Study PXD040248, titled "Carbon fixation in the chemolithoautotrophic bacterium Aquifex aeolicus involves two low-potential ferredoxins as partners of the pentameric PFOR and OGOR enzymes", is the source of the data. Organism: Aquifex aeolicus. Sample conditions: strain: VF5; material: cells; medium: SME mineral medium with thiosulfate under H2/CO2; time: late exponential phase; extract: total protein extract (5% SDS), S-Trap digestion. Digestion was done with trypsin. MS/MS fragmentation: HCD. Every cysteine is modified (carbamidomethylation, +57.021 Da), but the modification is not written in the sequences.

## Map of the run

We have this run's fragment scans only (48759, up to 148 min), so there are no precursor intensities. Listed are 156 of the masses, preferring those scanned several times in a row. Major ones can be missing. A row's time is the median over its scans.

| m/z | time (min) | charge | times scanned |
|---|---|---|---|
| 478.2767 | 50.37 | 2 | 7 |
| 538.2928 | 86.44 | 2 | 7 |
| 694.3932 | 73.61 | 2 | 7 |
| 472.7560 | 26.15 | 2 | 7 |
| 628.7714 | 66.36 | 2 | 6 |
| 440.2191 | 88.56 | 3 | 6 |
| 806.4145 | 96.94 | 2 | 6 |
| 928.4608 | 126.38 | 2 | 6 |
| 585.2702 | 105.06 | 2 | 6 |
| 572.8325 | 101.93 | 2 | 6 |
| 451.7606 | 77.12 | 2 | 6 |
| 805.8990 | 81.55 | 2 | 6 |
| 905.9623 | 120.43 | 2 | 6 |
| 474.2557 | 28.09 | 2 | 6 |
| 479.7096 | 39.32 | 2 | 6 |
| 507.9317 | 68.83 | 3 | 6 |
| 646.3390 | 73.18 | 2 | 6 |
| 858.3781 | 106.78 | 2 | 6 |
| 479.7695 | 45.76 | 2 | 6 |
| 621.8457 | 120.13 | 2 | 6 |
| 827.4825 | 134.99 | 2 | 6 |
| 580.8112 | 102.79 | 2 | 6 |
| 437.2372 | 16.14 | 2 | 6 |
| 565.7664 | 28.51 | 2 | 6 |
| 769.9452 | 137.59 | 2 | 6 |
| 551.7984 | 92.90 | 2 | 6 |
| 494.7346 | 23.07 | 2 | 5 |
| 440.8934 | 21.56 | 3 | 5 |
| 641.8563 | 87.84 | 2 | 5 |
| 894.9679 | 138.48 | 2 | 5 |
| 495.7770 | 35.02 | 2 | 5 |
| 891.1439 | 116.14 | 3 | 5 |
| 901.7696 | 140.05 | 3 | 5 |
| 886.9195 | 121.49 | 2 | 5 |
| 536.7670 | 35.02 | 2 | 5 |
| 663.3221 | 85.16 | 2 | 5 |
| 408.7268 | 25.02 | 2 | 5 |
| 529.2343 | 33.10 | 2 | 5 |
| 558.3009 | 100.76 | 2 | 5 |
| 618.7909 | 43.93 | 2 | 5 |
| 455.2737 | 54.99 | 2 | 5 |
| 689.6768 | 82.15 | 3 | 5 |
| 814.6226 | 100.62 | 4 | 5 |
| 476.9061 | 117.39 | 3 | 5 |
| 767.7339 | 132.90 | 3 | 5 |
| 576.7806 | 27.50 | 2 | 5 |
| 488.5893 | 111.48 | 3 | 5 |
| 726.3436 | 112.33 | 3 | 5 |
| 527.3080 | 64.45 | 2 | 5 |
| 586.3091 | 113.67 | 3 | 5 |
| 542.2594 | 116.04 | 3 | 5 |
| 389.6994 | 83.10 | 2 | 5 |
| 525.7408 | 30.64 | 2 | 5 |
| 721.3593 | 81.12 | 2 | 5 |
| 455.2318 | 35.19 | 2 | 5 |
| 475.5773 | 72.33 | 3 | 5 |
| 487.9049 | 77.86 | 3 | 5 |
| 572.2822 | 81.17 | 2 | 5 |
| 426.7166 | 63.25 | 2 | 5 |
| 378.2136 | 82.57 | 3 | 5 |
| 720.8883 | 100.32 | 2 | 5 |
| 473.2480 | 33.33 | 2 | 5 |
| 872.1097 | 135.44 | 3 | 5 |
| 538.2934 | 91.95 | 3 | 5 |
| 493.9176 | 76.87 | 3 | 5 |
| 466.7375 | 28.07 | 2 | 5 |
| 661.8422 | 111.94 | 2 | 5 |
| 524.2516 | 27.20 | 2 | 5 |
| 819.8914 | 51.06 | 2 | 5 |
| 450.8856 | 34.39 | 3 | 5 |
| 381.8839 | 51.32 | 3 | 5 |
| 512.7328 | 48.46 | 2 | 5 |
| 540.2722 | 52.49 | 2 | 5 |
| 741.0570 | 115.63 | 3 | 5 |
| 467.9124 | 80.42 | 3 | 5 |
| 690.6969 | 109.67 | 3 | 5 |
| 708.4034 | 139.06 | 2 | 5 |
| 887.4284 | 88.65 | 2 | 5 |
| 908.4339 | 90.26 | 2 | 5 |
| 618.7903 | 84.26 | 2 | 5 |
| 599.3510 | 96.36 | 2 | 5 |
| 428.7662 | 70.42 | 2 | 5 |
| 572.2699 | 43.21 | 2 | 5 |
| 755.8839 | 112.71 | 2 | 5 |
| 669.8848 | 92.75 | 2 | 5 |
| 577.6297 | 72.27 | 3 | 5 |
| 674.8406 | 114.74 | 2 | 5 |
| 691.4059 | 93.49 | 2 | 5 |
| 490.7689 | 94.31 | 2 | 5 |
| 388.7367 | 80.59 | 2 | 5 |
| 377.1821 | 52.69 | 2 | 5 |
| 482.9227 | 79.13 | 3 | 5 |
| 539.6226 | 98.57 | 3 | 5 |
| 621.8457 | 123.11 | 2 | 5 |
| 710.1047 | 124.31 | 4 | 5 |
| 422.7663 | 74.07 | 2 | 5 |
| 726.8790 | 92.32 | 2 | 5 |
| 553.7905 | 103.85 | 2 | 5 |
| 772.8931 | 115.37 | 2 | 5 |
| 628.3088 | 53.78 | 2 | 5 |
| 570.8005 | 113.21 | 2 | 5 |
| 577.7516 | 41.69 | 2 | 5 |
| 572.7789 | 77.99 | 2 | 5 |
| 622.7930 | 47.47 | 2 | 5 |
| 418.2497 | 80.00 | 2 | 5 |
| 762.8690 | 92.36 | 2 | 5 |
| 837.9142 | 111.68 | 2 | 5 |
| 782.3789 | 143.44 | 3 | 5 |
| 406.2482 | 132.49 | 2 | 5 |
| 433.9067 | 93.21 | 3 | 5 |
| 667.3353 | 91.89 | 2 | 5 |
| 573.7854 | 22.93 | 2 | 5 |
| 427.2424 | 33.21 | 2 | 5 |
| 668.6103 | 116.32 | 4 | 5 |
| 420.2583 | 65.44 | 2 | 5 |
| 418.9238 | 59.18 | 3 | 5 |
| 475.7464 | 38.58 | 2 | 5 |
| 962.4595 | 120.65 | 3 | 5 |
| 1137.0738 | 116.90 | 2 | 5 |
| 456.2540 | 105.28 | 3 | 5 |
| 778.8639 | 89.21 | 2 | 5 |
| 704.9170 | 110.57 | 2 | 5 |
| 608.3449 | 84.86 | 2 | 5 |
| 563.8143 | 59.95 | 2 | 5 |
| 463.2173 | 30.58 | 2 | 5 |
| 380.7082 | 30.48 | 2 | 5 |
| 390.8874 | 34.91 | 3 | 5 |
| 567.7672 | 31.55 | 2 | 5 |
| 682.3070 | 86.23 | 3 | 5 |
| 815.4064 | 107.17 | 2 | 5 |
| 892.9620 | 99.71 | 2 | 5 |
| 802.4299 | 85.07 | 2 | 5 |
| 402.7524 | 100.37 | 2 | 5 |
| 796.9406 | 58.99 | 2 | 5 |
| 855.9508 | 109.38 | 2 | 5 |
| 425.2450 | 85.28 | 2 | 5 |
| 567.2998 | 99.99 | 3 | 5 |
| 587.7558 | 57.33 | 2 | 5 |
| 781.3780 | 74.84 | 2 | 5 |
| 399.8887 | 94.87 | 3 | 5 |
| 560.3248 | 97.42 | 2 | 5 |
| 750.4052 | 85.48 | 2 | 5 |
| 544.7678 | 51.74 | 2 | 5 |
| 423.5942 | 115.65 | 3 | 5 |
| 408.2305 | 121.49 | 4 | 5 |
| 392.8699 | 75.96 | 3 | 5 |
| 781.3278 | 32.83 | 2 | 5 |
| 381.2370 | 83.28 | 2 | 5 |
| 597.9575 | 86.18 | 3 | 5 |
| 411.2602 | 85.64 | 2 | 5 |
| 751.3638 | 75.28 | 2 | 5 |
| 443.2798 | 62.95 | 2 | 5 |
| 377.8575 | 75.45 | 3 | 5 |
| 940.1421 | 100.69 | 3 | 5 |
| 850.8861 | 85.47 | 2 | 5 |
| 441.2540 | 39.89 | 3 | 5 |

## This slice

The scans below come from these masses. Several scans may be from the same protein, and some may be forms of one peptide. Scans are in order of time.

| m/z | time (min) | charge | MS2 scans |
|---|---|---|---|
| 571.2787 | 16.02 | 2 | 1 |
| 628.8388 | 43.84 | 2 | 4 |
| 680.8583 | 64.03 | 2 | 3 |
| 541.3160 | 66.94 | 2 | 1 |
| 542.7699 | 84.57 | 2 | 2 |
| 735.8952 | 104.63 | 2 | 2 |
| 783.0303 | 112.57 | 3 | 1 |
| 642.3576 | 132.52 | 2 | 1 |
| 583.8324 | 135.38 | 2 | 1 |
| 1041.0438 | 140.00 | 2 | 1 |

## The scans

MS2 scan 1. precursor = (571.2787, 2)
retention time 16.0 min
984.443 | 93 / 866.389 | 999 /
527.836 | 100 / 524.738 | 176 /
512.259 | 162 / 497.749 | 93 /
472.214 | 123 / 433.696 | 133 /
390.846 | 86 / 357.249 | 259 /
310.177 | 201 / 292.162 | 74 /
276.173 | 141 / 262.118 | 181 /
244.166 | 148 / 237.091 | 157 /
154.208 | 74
Fragment assignments: 866.389 -> b7 | 276.173 -> b2 | 433.696 -> y7^2 | 497.749 -> y8^2
Proposed sequence: FKPYNSEEK (good)
From: PPM-type phosphatase domain-containing protein (aq_575, O66843)

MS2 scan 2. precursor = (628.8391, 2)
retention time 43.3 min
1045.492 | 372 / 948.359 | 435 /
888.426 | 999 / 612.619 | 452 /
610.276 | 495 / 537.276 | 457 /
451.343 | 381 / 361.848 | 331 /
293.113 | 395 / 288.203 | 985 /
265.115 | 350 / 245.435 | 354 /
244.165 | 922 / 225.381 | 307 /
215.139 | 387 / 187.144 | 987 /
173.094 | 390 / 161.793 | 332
Fragment assignments: nothing assigned
Proposed sequence: no reliable match

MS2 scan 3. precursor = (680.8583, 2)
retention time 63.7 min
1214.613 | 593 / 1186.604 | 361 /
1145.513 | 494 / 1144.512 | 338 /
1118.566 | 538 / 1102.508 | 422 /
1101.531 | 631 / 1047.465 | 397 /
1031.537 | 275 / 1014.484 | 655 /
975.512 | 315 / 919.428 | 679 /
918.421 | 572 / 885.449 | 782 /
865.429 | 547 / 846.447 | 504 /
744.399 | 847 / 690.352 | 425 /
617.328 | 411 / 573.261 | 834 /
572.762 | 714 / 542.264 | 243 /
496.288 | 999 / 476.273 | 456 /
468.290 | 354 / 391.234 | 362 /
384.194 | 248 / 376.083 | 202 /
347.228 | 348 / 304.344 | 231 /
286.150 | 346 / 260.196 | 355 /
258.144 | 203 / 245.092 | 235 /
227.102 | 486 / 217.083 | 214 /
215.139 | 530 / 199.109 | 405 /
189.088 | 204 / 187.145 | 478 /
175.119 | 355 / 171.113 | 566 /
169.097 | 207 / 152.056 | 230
Fragment assignments: 496.288 -> b4 | 885.449 -> b7 | 1014.484 -> b8 | 1101.531 -> b9 | 1214.613 -> b10 | 865.429 -> y7 | 476.273 -> y4 | 1186.604 -> y10-H2O | 260.196 -> y2 | 468.290 -> a4 | 347.228 -> y3 | 286.150 -> b2 | 542.264 -> b9-H2O^2
Proposed sequence: REPIPYEESLK (firm)
From: NADH dehydrogenase (Ubiquinone) (nueM, O66532)

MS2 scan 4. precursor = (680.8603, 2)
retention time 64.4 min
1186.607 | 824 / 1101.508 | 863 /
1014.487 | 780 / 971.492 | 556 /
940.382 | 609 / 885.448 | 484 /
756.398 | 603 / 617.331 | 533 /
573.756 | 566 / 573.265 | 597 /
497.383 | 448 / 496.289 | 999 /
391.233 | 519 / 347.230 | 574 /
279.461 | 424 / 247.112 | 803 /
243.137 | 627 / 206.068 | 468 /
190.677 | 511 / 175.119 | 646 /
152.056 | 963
The same precursor as scan 3. The peaks in common include scan 3's b4, b7, b8, b9 and y3.
Fragment assignments: 496.289 -> b4 | 1101.508 -> b9 | 1186.607 -> y10-H2O | 1014.487 -> b8 | 756.398 -> b6 | 347.230 -> y3 | 885.448 -> b7
Proposed sequence: REPIPYEESLK (firm)
From: NADH dehydrogenase (Ubiquinone) (nueM, O66532)

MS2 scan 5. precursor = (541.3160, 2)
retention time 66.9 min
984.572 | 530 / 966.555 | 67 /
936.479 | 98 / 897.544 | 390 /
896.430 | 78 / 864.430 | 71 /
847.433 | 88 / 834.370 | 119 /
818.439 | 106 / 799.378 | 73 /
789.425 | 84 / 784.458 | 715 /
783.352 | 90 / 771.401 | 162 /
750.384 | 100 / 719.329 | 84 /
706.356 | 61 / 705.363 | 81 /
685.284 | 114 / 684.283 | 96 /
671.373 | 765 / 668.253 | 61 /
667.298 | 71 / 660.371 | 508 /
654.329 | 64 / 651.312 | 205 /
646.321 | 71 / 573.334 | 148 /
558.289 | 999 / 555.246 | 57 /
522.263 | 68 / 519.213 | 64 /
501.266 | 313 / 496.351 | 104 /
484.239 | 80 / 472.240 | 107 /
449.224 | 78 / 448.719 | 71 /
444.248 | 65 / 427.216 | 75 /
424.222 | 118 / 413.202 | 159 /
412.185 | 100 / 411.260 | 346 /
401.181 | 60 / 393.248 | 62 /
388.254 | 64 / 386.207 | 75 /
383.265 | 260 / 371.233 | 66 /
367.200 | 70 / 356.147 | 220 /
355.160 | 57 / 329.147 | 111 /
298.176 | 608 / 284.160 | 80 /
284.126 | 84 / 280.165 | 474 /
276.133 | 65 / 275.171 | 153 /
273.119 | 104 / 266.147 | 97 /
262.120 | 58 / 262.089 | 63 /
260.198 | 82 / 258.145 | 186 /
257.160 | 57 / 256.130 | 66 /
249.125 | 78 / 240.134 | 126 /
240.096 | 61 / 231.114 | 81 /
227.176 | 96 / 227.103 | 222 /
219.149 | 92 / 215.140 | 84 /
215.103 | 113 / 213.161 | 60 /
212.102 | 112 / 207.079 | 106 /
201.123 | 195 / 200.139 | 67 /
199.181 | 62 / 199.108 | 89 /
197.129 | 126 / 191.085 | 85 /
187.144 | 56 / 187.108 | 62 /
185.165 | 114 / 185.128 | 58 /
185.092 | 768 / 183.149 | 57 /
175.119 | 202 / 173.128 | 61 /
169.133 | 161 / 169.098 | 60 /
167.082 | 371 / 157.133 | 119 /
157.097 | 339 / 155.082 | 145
Fragment assignments: 558.289 -> y5 | 185.092 -> b2 | 671.373 -> y6 | 784.458 -> y7 | 298.176 -> b3 | 984.572 -> y9 | 280.165 -> b3-H2O | 897.544 -> y8 | 167.082 -> b2-H2O | 411.260 -> b4 | 157.097 -> a2 | 501.266 -> y4 | 383.265 -> a4 | 227.103 -> internal PE | 201.123 -> internal SI | 258.145 -> y2-NH3 | 275.171 -> y2 | 155.082 -> internal GP | 412.185 -> internal GPEQ | 227.176 -> internal II | 199.108 -> internal PE-CO | 284.126 -> internal GPE | 484.239 -> y4-NH3 | 386.207 -> y3-H2O | 966.555 -> y9-H2O | 199.181 -> internal II-CO | 393.248 -> b4-H2O | 173.128 -> internal SI-CO | 257.160 -> y2-H2O | 355.160 -> internal PEQ
Proposed sequence: PSIILGPEQK (firm)
From: NADH dehydrogenase (Ubiquinone) (nueM, O66532)

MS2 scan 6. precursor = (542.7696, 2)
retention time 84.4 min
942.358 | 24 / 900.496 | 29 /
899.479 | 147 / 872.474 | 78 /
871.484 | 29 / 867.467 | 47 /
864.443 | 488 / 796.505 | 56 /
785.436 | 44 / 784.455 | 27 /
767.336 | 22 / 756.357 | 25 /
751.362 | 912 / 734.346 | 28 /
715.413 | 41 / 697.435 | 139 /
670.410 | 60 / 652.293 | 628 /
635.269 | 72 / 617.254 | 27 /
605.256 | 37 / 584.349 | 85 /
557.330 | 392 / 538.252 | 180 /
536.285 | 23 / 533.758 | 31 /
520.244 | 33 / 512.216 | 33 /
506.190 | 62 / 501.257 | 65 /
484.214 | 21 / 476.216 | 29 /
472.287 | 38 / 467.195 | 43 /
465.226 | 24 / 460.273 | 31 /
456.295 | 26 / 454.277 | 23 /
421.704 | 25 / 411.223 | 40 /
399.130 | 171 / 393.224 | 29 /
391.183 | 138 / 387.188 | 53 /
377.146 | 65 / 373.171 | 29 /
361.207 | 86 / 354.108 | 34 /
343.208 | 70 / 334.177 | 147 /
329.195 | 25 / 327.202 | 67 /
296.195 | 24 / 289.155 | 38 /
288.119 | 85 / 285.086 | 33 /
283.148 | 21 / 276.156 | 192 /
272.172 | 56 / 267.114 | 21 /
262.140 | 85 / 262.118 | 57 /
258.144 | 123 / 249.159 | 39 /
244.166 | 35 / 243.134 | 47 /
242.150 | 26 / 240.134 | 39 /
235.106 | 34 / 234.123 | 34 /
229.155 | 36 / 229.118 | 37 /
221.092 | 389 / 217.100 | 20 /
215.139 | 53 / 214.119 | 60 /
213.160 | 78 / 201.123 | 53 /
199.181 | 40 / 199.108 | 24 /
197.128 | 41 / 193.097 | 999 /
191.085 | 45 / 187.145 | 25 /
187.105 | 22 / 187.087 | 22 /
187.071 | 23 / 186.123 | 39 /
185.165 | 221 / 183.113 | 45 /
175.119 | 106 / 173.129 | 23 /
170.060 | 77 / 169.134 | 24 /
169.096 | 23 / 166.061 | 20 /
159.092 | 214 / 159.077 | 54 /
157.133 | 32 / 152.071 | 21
Fragment assignments: 193.097 -> a2 | 751.362 -> y6 | 652.293 -> y5 | 864.443 -> y7 | 221.092 -> b2 | 185.165 -> internal IV-CO | 276.156 -> y2 | 538.252 -> y4 | 334.177 -> b3 | 391.183 -> y3 | 258.144 -> y2-H2O | 213.160 -> internal IV | 635.269 -> y5-NH3 | 327.202 -> internal IVN | 377.146 -> internal NFD | 506.190 -> internal NFDE | 214.119 -> internal VN | 262.118 -> internal NF | 186.123 -> internal VN-CO | 234.123 -> internal NF-CO | 520.244 -> y4-H2O | 476.216 -> internal VNFD | 373.171 -> y3-H2O
Proposed sequence: GYIVNFDEK (firm)
From: NADH dehydrogenase (Ubiquinone) (nueM, O66532)

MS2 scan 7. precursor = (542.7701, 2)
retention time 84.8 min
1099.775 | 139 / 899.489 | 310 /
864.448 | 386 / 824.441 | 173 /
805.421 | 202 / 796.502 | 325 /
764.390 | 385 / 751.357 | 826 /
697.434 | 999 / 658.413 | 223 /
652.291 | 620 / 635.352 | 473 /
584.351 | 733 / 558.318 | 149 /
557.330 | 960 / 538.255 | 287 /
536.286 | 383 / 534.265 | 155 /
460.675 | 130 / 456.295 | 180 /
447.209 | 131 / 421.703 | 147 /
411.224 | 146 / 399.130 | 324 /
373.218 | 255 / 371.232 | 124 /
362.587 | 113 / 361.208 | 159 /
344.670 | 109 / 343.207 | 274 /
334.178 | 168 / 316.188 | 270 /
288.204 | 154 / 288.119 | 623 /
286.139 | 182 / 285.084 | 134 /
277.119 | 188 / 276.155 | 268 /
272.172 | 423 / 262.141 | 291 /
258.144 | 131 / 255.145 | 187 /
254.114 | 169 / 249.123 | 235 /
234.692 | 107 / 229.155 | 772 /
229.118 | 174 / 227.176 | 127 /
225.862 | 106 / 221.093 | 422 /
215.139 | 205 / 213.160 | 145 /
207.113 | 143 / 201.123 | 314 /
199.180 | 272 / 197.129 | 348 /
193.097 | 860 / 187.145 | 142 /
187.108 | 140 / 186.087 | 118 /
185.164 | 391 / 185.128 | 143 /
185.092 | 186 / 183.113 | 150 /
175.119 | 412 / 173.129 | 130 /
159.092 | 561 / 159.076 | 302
Same precursor as scan 6 and at about the same time. The peaks in common include that scan's b2, b3, y2, y4, y5, y6 and y7.
Fragment assignments: 193.097 -> a2 | 751.357 -> y6 | 652.291 -> y5 | 221.093 -> b2 | 864.448 -> y7 | 538.255 -> y4 | 276.155 -> y2 | 334.178 -> b3 | 534.265 -> p-NH3^2 | 258.144 -> y2-H2O
Proposed sequence: GYIVNFDEK (firm)
From: NADH dehydrogenase (Ubiquinone) (nueM, O66532)

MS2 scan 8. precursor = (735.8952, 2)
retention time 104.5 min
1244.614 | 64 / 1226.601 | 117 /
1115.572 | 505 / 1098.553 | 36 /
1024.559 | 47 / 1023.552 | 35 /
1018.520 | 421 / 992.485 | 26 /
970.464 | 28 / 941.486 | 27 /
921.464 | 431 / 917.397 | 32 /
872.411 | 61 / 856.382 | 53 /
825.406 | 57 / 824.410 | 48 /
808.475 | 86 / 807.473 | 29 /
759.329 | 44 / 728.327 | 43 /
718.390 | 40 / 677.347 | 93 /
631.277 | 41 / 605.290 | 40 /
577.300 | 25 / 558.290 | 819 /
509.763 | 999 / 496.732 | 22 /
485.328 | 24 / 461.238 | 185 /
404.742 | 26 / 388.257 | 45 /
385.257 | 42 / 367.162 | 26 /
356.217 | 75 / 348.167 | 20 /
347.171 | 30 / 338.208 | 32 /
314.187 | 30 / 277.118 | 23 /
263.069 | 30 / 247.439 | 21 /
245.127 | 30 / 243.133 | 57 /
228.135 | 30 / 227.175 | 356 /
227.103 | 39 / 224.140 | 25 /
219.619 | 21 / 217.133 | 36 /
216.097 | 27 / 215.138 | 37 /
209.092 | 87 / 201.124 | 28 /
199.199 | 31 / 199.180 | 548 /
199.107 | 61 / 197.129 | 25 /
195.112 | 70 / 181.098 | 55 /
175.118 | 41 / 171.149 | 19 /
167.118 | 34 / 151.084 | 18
Fragment assignments: 509.763 -> y9^2 | 558.290 -> y10^2 | 199.180 -> a2 | 1115.572 -> y10 | 921.464 -> y8 | 1018.520 -> y9 | 227.175 -> b2 | 461.238 -> y8^2 | 1226.601 -> y11-H2O | 677.347 -> y6 | 209.092 -> internal EP-H2O | 356.217 -> b3 | 195.112 -> internal PP | 1244.614 -> y11 | 199.107 -> internal EP-CO | 243.133 -> internal IE | 824.410 -> y7 | 388.257 -> y3 | 227.103 -> internal EP | 215.138 -> internal IE-CO | 217.133 -> internal PF-CO | 1098.553 -> y10-NH3 | 167.118 -> internal PP-CO | 338.208 -> b3-H2O | 245.127 -> internal PF
Proposed sequence: IIEPPPFSSDQIK (firm)
From: NADH dehydrogenase (Ubiquinone) (nueM, O66532)

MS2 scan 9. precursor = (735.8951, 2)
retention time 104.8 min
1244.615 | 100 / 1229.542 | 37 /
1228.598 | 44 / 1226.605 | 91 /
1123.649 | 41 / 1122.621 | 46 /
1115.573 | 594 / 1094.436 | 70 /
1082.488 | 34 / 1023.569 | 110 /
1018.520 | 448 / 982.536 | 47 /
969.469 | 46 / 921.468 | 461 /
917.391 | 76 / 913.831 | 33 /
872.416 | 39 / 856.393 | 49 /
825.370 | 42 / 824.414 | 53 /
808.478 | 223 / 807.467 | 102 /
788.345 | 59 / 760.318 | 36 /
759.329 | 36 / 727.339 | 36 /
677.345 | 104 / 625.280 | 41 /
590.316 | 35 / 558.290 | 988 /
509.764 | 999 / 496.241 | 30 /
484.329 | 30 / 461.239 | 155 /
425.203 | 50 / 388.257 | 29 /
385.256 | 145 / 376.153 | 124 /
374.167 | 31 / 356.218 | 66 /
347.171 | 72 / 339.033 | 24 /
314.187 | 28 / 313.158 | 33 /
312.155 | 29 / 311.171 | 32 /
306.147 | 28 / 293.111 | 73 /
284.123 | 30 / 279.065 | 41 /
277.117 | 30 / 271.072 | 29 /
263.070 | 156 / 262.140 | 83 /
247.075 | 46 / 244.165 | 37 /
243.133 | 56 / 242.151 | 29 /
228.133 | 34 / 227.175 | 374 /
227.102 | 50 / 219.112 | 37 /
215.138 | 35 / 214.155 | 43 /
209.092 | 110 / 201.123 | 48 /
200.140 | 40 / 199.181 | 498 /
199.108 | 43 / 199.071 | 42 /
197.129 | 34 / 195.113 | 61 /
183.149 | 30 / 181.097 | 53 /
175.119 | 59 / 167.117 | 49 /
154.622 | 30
Same precursor as scan 8 and at about the same time. Recurring here: that scan's y7, y8, y8^2, y9, y9^2, y10, y10^2 and y11.
Fragment assignments: 509.764 -> y9^2 | 558.290 -> y10^2 | 1115.573 -> y10 | 199.181 -> a2 | 921.468 -> y8 | 1018.520 -> y9 | 227.175 -> b2 | 461.239 -> y8^2 | 209.092 -> internal EP-H2O | 677.345 -> y6 | 1244.615 -> y11 | 1226.605 -> y11-H2O | 356.218 -> b3 | 195.113 -> internal PP | 243.133 -> internal IE | 824.414 -> y7 | 227.102 -> internal EP | 167.117 -> internal PP-CO | 199.108 -> internal EP-CO | 214.155 -> internal QI-CO | 590.316 -> y5 | 215.138 -> internal IE-CO | 388.257 -> y3 | 242.151 -> internal QI
Proposed sequence: IIEPPPFSSDQIK (firm)
From: NADH dehydrogenase (Ubiquinone) (nueM, O66532)

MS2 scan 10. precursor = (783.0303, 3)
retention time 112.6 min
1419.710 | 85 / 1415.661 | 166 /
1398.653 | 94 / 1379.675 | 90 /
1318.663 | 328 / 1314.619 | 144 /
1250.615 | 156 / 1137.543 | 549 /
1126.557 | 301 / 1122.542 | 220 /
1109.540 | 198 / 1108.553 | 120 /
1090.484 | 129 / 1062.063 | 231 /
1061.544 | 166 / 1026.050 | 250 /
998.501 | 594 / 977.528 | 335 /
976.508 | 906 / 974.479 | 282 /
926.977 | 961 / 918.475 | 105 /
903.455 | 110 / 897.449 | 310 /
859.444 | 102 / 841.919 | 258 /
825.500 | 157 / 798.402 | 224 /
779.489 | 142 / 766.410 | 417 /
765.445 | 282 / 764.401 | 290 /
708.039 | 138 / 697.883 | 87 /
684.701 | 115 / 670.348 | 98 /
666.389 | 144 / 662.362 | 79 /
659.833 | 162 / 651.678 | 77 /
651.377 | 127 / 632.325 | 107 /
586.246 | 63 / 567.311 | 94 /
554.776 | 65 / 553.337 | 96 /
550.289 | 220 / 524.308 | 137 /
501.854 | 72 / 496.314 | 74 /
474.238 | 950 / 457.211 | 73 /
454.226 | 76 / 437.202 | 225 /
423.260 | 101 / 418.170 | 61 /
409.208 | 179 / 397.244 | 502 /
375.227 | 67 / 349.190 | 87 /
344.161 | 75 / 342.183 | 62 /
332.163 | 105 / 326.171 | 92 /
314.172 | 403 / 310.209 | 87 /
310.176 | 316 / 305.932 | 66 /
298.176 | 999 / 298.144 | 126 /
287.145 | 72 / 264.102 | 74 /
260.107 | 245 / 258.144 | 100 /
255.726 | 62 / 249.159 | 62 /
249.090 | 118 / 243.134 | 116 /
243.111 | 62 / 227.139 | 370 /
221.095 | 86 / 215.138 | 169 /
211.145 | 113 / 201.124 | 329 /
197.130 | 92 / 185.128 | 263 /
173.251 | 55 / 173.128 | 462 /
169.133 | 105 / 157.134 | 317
Fragment assignments: nothing assigned
Proposed sequence: no reliable match
Some peaks fit a peptide that may have been co-isolated: AIEIYDQVNELEK [z=2] - 185.128 -> b2 | 314.172 -> b3 | 632.325 -> y5 | 974.479 -> y8 | 1137.543 -> y9 | 1379.675 -> y11

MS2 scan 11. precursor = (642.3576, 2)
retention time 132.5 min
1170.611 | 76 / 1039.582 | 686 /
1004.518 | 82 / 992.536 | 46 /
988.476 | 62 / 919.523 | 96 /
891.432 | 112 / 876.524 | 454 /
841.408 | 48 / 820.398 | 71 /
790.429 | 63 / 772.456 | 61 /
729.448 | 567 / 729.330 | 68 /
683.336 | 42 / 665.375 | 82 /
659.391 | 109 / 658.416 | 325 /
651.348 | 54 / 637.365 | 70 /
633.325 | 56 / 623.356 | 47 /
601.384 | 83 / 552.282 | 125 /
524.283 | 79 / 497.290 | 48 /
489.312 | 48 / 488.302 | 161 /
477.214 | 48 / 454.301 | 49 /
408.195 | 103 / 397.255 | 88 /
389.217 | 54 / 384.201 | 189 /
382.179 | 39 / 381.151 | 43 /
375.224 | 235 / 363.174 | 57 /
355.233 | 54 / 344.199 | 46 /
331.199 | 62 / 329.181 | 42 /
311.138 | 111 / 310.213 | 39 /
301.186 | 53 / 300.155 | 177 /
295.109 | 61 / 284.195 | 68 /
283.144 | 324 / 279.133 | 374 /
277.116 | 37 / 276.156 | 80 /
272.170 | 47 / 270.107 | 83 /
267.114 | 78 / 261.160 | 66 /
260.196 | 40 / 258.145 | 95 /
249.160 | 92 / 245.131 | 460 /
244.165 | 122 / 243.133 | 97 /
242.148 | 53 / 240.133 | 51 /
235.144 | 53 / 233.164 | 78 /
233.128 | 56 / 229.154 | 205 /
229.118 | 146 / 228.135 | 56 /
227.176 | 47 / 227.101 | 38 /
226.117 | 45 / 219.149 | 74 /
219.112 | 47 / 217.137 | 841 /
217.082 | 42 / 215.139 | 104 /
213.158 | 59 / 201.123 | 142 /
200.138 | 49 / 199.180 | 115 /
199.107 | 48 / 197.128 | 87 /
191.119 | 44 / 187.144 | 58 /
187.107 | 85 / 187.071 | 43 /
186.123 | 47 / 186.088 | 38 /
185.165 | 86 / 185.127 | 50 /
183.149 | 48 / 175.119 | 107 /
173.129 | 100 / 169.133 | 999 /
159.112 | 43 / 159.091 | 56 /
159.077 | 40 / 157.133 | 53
Fragment assignments: 217.137 -> a2 | 1039.582 -> y9 | 729.448 -> y7 | 245.131 -> b2 | 876.524 -> y8 | 658.416 -> y6 | 375.224 -> y3 | 488.302 -> y4 | 408.195 -> b3 | 258.145 -> y2-H2O | 601.384 -> y5 | 276.156 -> y2 | 1170.611 -> y10 | 284.195 -> internal GLI | 389.217 -> internal FAGL | 355.233 -> internal AGLI | 242.148 -> internal AGL
Proposed sequence: LMYFAGLIVEK (firm)
From: NADH dehydrogenase (Ubiquinone) (nueM, O66532)
Probably mixed in: NEHPQTIALFLSQLSPK [z=3] - 244.165 -> y2 | 331.199 -> y3 | 381.151 -> b3 | 772.456 -> y7 | 820.398 -> b7 | 891.432 -> b8 | 919.523 -> y8 | 1004.518 -> b9

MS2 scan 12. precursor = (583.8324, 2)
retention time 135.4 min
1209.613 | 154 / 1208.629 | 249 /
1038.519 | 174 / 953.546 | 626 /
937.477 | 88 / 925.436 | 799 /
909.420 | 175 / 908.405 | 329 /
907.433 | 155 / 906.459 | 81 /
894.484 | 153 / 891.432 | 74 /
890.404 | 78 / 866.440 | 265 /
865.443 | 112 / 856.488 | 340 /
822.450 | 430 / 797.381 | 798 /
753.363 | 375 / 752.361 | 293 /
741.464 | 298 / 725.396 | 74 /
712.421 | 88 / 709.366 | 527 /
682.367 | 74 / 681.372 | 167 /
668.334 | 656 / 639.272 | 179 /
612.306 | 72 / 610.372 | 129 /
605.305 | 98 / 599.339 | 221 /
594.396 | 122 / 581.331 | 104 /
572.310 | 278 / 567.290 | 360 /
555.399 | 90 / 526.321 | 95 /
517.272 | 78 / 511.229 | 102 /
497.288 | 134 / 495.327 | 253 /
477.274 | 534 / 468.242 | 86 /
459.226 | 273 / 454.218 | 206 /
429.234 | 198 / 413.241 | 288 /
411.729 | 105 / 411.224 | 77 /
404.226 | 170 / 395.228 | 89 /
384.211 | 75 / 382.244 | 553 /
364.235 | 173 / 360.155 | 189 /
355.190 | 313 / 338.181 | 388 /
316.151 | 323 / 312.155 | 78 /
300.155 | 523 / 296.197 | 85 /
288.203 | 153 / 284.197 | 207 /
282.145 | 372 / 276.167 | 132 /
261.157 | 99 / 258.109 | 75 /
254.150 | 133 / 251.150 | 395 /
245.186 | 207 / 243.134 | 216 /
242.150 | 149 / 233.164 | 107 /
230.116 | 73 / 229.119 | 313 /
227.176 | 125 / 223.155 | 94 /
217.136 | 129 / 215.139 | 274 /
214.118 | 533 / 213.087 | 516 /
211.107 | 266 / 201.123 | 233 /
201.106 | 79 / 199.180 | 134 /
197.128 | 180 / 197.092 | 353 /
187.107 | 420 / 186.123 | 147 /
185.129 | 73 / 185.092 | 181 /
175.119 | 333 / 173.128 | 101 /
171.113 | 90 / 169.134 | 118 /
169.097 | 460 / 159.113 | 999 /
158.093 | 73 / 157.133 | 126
Fragment assignments: 953.546 -> y8 | 382.244 -> y3 | 477.274 -> y8^2 | 214.118 -> b2 | 197.092 -> b2-NH3 | 856.488 -> y7 | 741.464 -> y6 | 495.327 -> y4 | 245.186 -> y2 | 364.235 -> y3-H2O | 186.123 -> a2 | 227.176 -> y2-H2O | 594.396 -> y5
Proposed sequence: VNPDFVIHLI (firm)
From: NADH dehydrogenase (Ubiquinone) (nueM, O66532)

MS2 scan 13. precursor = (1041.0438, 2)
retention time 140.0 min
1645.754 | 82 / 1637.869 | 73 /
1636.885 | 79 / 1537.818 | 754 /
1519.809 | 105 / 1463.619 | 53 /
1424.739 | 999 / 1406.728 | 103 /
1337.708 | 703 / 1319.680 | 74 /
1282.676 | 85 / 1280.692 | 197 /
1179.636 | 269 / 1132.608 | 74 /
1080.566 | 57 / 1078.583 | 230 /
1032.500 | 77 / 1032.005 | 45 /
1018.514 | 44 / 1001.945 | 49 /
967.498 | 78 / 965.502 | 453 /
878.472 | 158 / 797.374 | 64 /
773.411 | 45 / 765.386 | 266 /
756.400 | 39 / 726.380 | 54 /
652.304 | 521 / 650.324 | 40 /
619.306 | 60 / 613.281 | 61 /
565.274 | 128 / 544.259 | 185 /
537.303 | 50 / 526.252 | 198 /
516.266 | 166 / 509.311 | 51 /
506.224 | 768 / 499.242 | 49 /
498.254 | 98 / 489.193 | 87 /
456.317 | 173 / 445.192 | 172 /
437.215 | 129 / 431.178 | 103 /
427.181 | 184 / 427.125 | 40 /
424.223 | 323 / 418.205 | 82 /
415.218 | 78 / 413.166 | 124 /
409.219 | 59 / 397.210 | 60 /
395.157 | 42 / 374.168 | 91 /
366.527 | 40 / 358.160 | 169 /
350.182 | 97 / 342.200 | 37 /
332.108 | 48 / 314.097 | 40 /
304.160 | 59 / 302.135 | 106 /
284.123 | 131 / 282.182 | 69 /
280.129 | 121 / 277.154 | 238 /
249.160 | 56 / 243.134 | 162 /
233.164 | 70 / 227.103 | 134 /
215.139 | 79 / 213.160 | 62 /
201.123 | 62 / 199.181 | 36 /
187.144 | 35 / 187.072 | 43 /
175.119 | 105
Fragment assignments: 1424.739 -> y13 | 1537.818 -> y14 | 1337.708 -> y12 | 652.304 -> y5 | 965.502 -> y8 | 1179.636 -> y10 | 765.386 -> y6 | 1078.583 -> y9 | 526.252 -> b5-H2O | 1280.692 -> y11 | 544.259 -> b5 | 427.181 -> b4-H2O | 445.192 -> b4 | 358.160 -> b3 | 516.266 -> a5 | 243.134 -> b2 | 878.472 -> y7 | 284.123 -> internal DSV-H2O | 565.274 -> y4 | 302.135 -> internal DSV | 1519.809 -> y14-H2O | 175.119 -> y1 | 431.178 -> internal EDSV | 1406.728 -> y13-H2O | 418.205 -> y3 | 215.139 -> a2 | 1636.885 -> y15 | 415.218 -> internal DSVL | 1319.680 -> y12-H2O | 201.123 -> internal LS | 213.160 -> internal VL | 304.160 -> y2 | 332.108 -> internal EDS | 314.097 -> internal EDS-H2O
Proposed sequence: LEDSVLSGTTLSLLSFNER (firm)
From: PPM-type phosphatase domain-containing protein (aq_575, O66843)

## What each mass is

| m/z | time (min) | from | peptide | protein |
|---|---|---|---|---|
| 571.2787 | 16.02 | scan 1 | FKPYNSEEK | PPM-type phosphatase domain-containing protein (O66843) |
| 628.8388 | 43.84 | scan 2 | unknown | - |
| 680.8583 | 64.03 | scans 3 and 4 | REPIPYEESLK | nueM |
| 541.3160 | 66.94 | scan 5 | PSIILGPEQK | nueM |
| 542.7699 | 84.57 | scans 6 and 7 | GYIVNFDEK | nueM |
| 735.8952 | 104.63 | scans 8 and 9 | IIEPPPFSSDQIK | nueM |
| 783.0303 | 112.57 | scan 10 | unknown | - |
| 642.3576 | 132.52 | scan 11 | LMYFAGLIVEK | nueM |
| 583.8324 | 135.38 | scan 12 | VNPDFVIHLI | nueM |
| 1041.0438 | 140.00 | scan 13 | LEDSVLSGTTLSLLSFNER | PPM-type phosphatase domain-containing protein (O66843) |

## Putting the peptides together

- Scans 1 and 13: 2 peptides of PPM-type phosphatase domain-containing protein (aq_575, O66843). These scans cover residues 52-60 and 79-97 of its 211 residues.
- Scans 3, 4, 5, 6, 7, 8, 9, 11 and 12: 6 peptides of NADH dehydrogenase (Ubiquinone) (nueM, O66532). These scans cover residues 47-55, 65-74, 149-158, 243-266 and 292-302 of its 315 residues.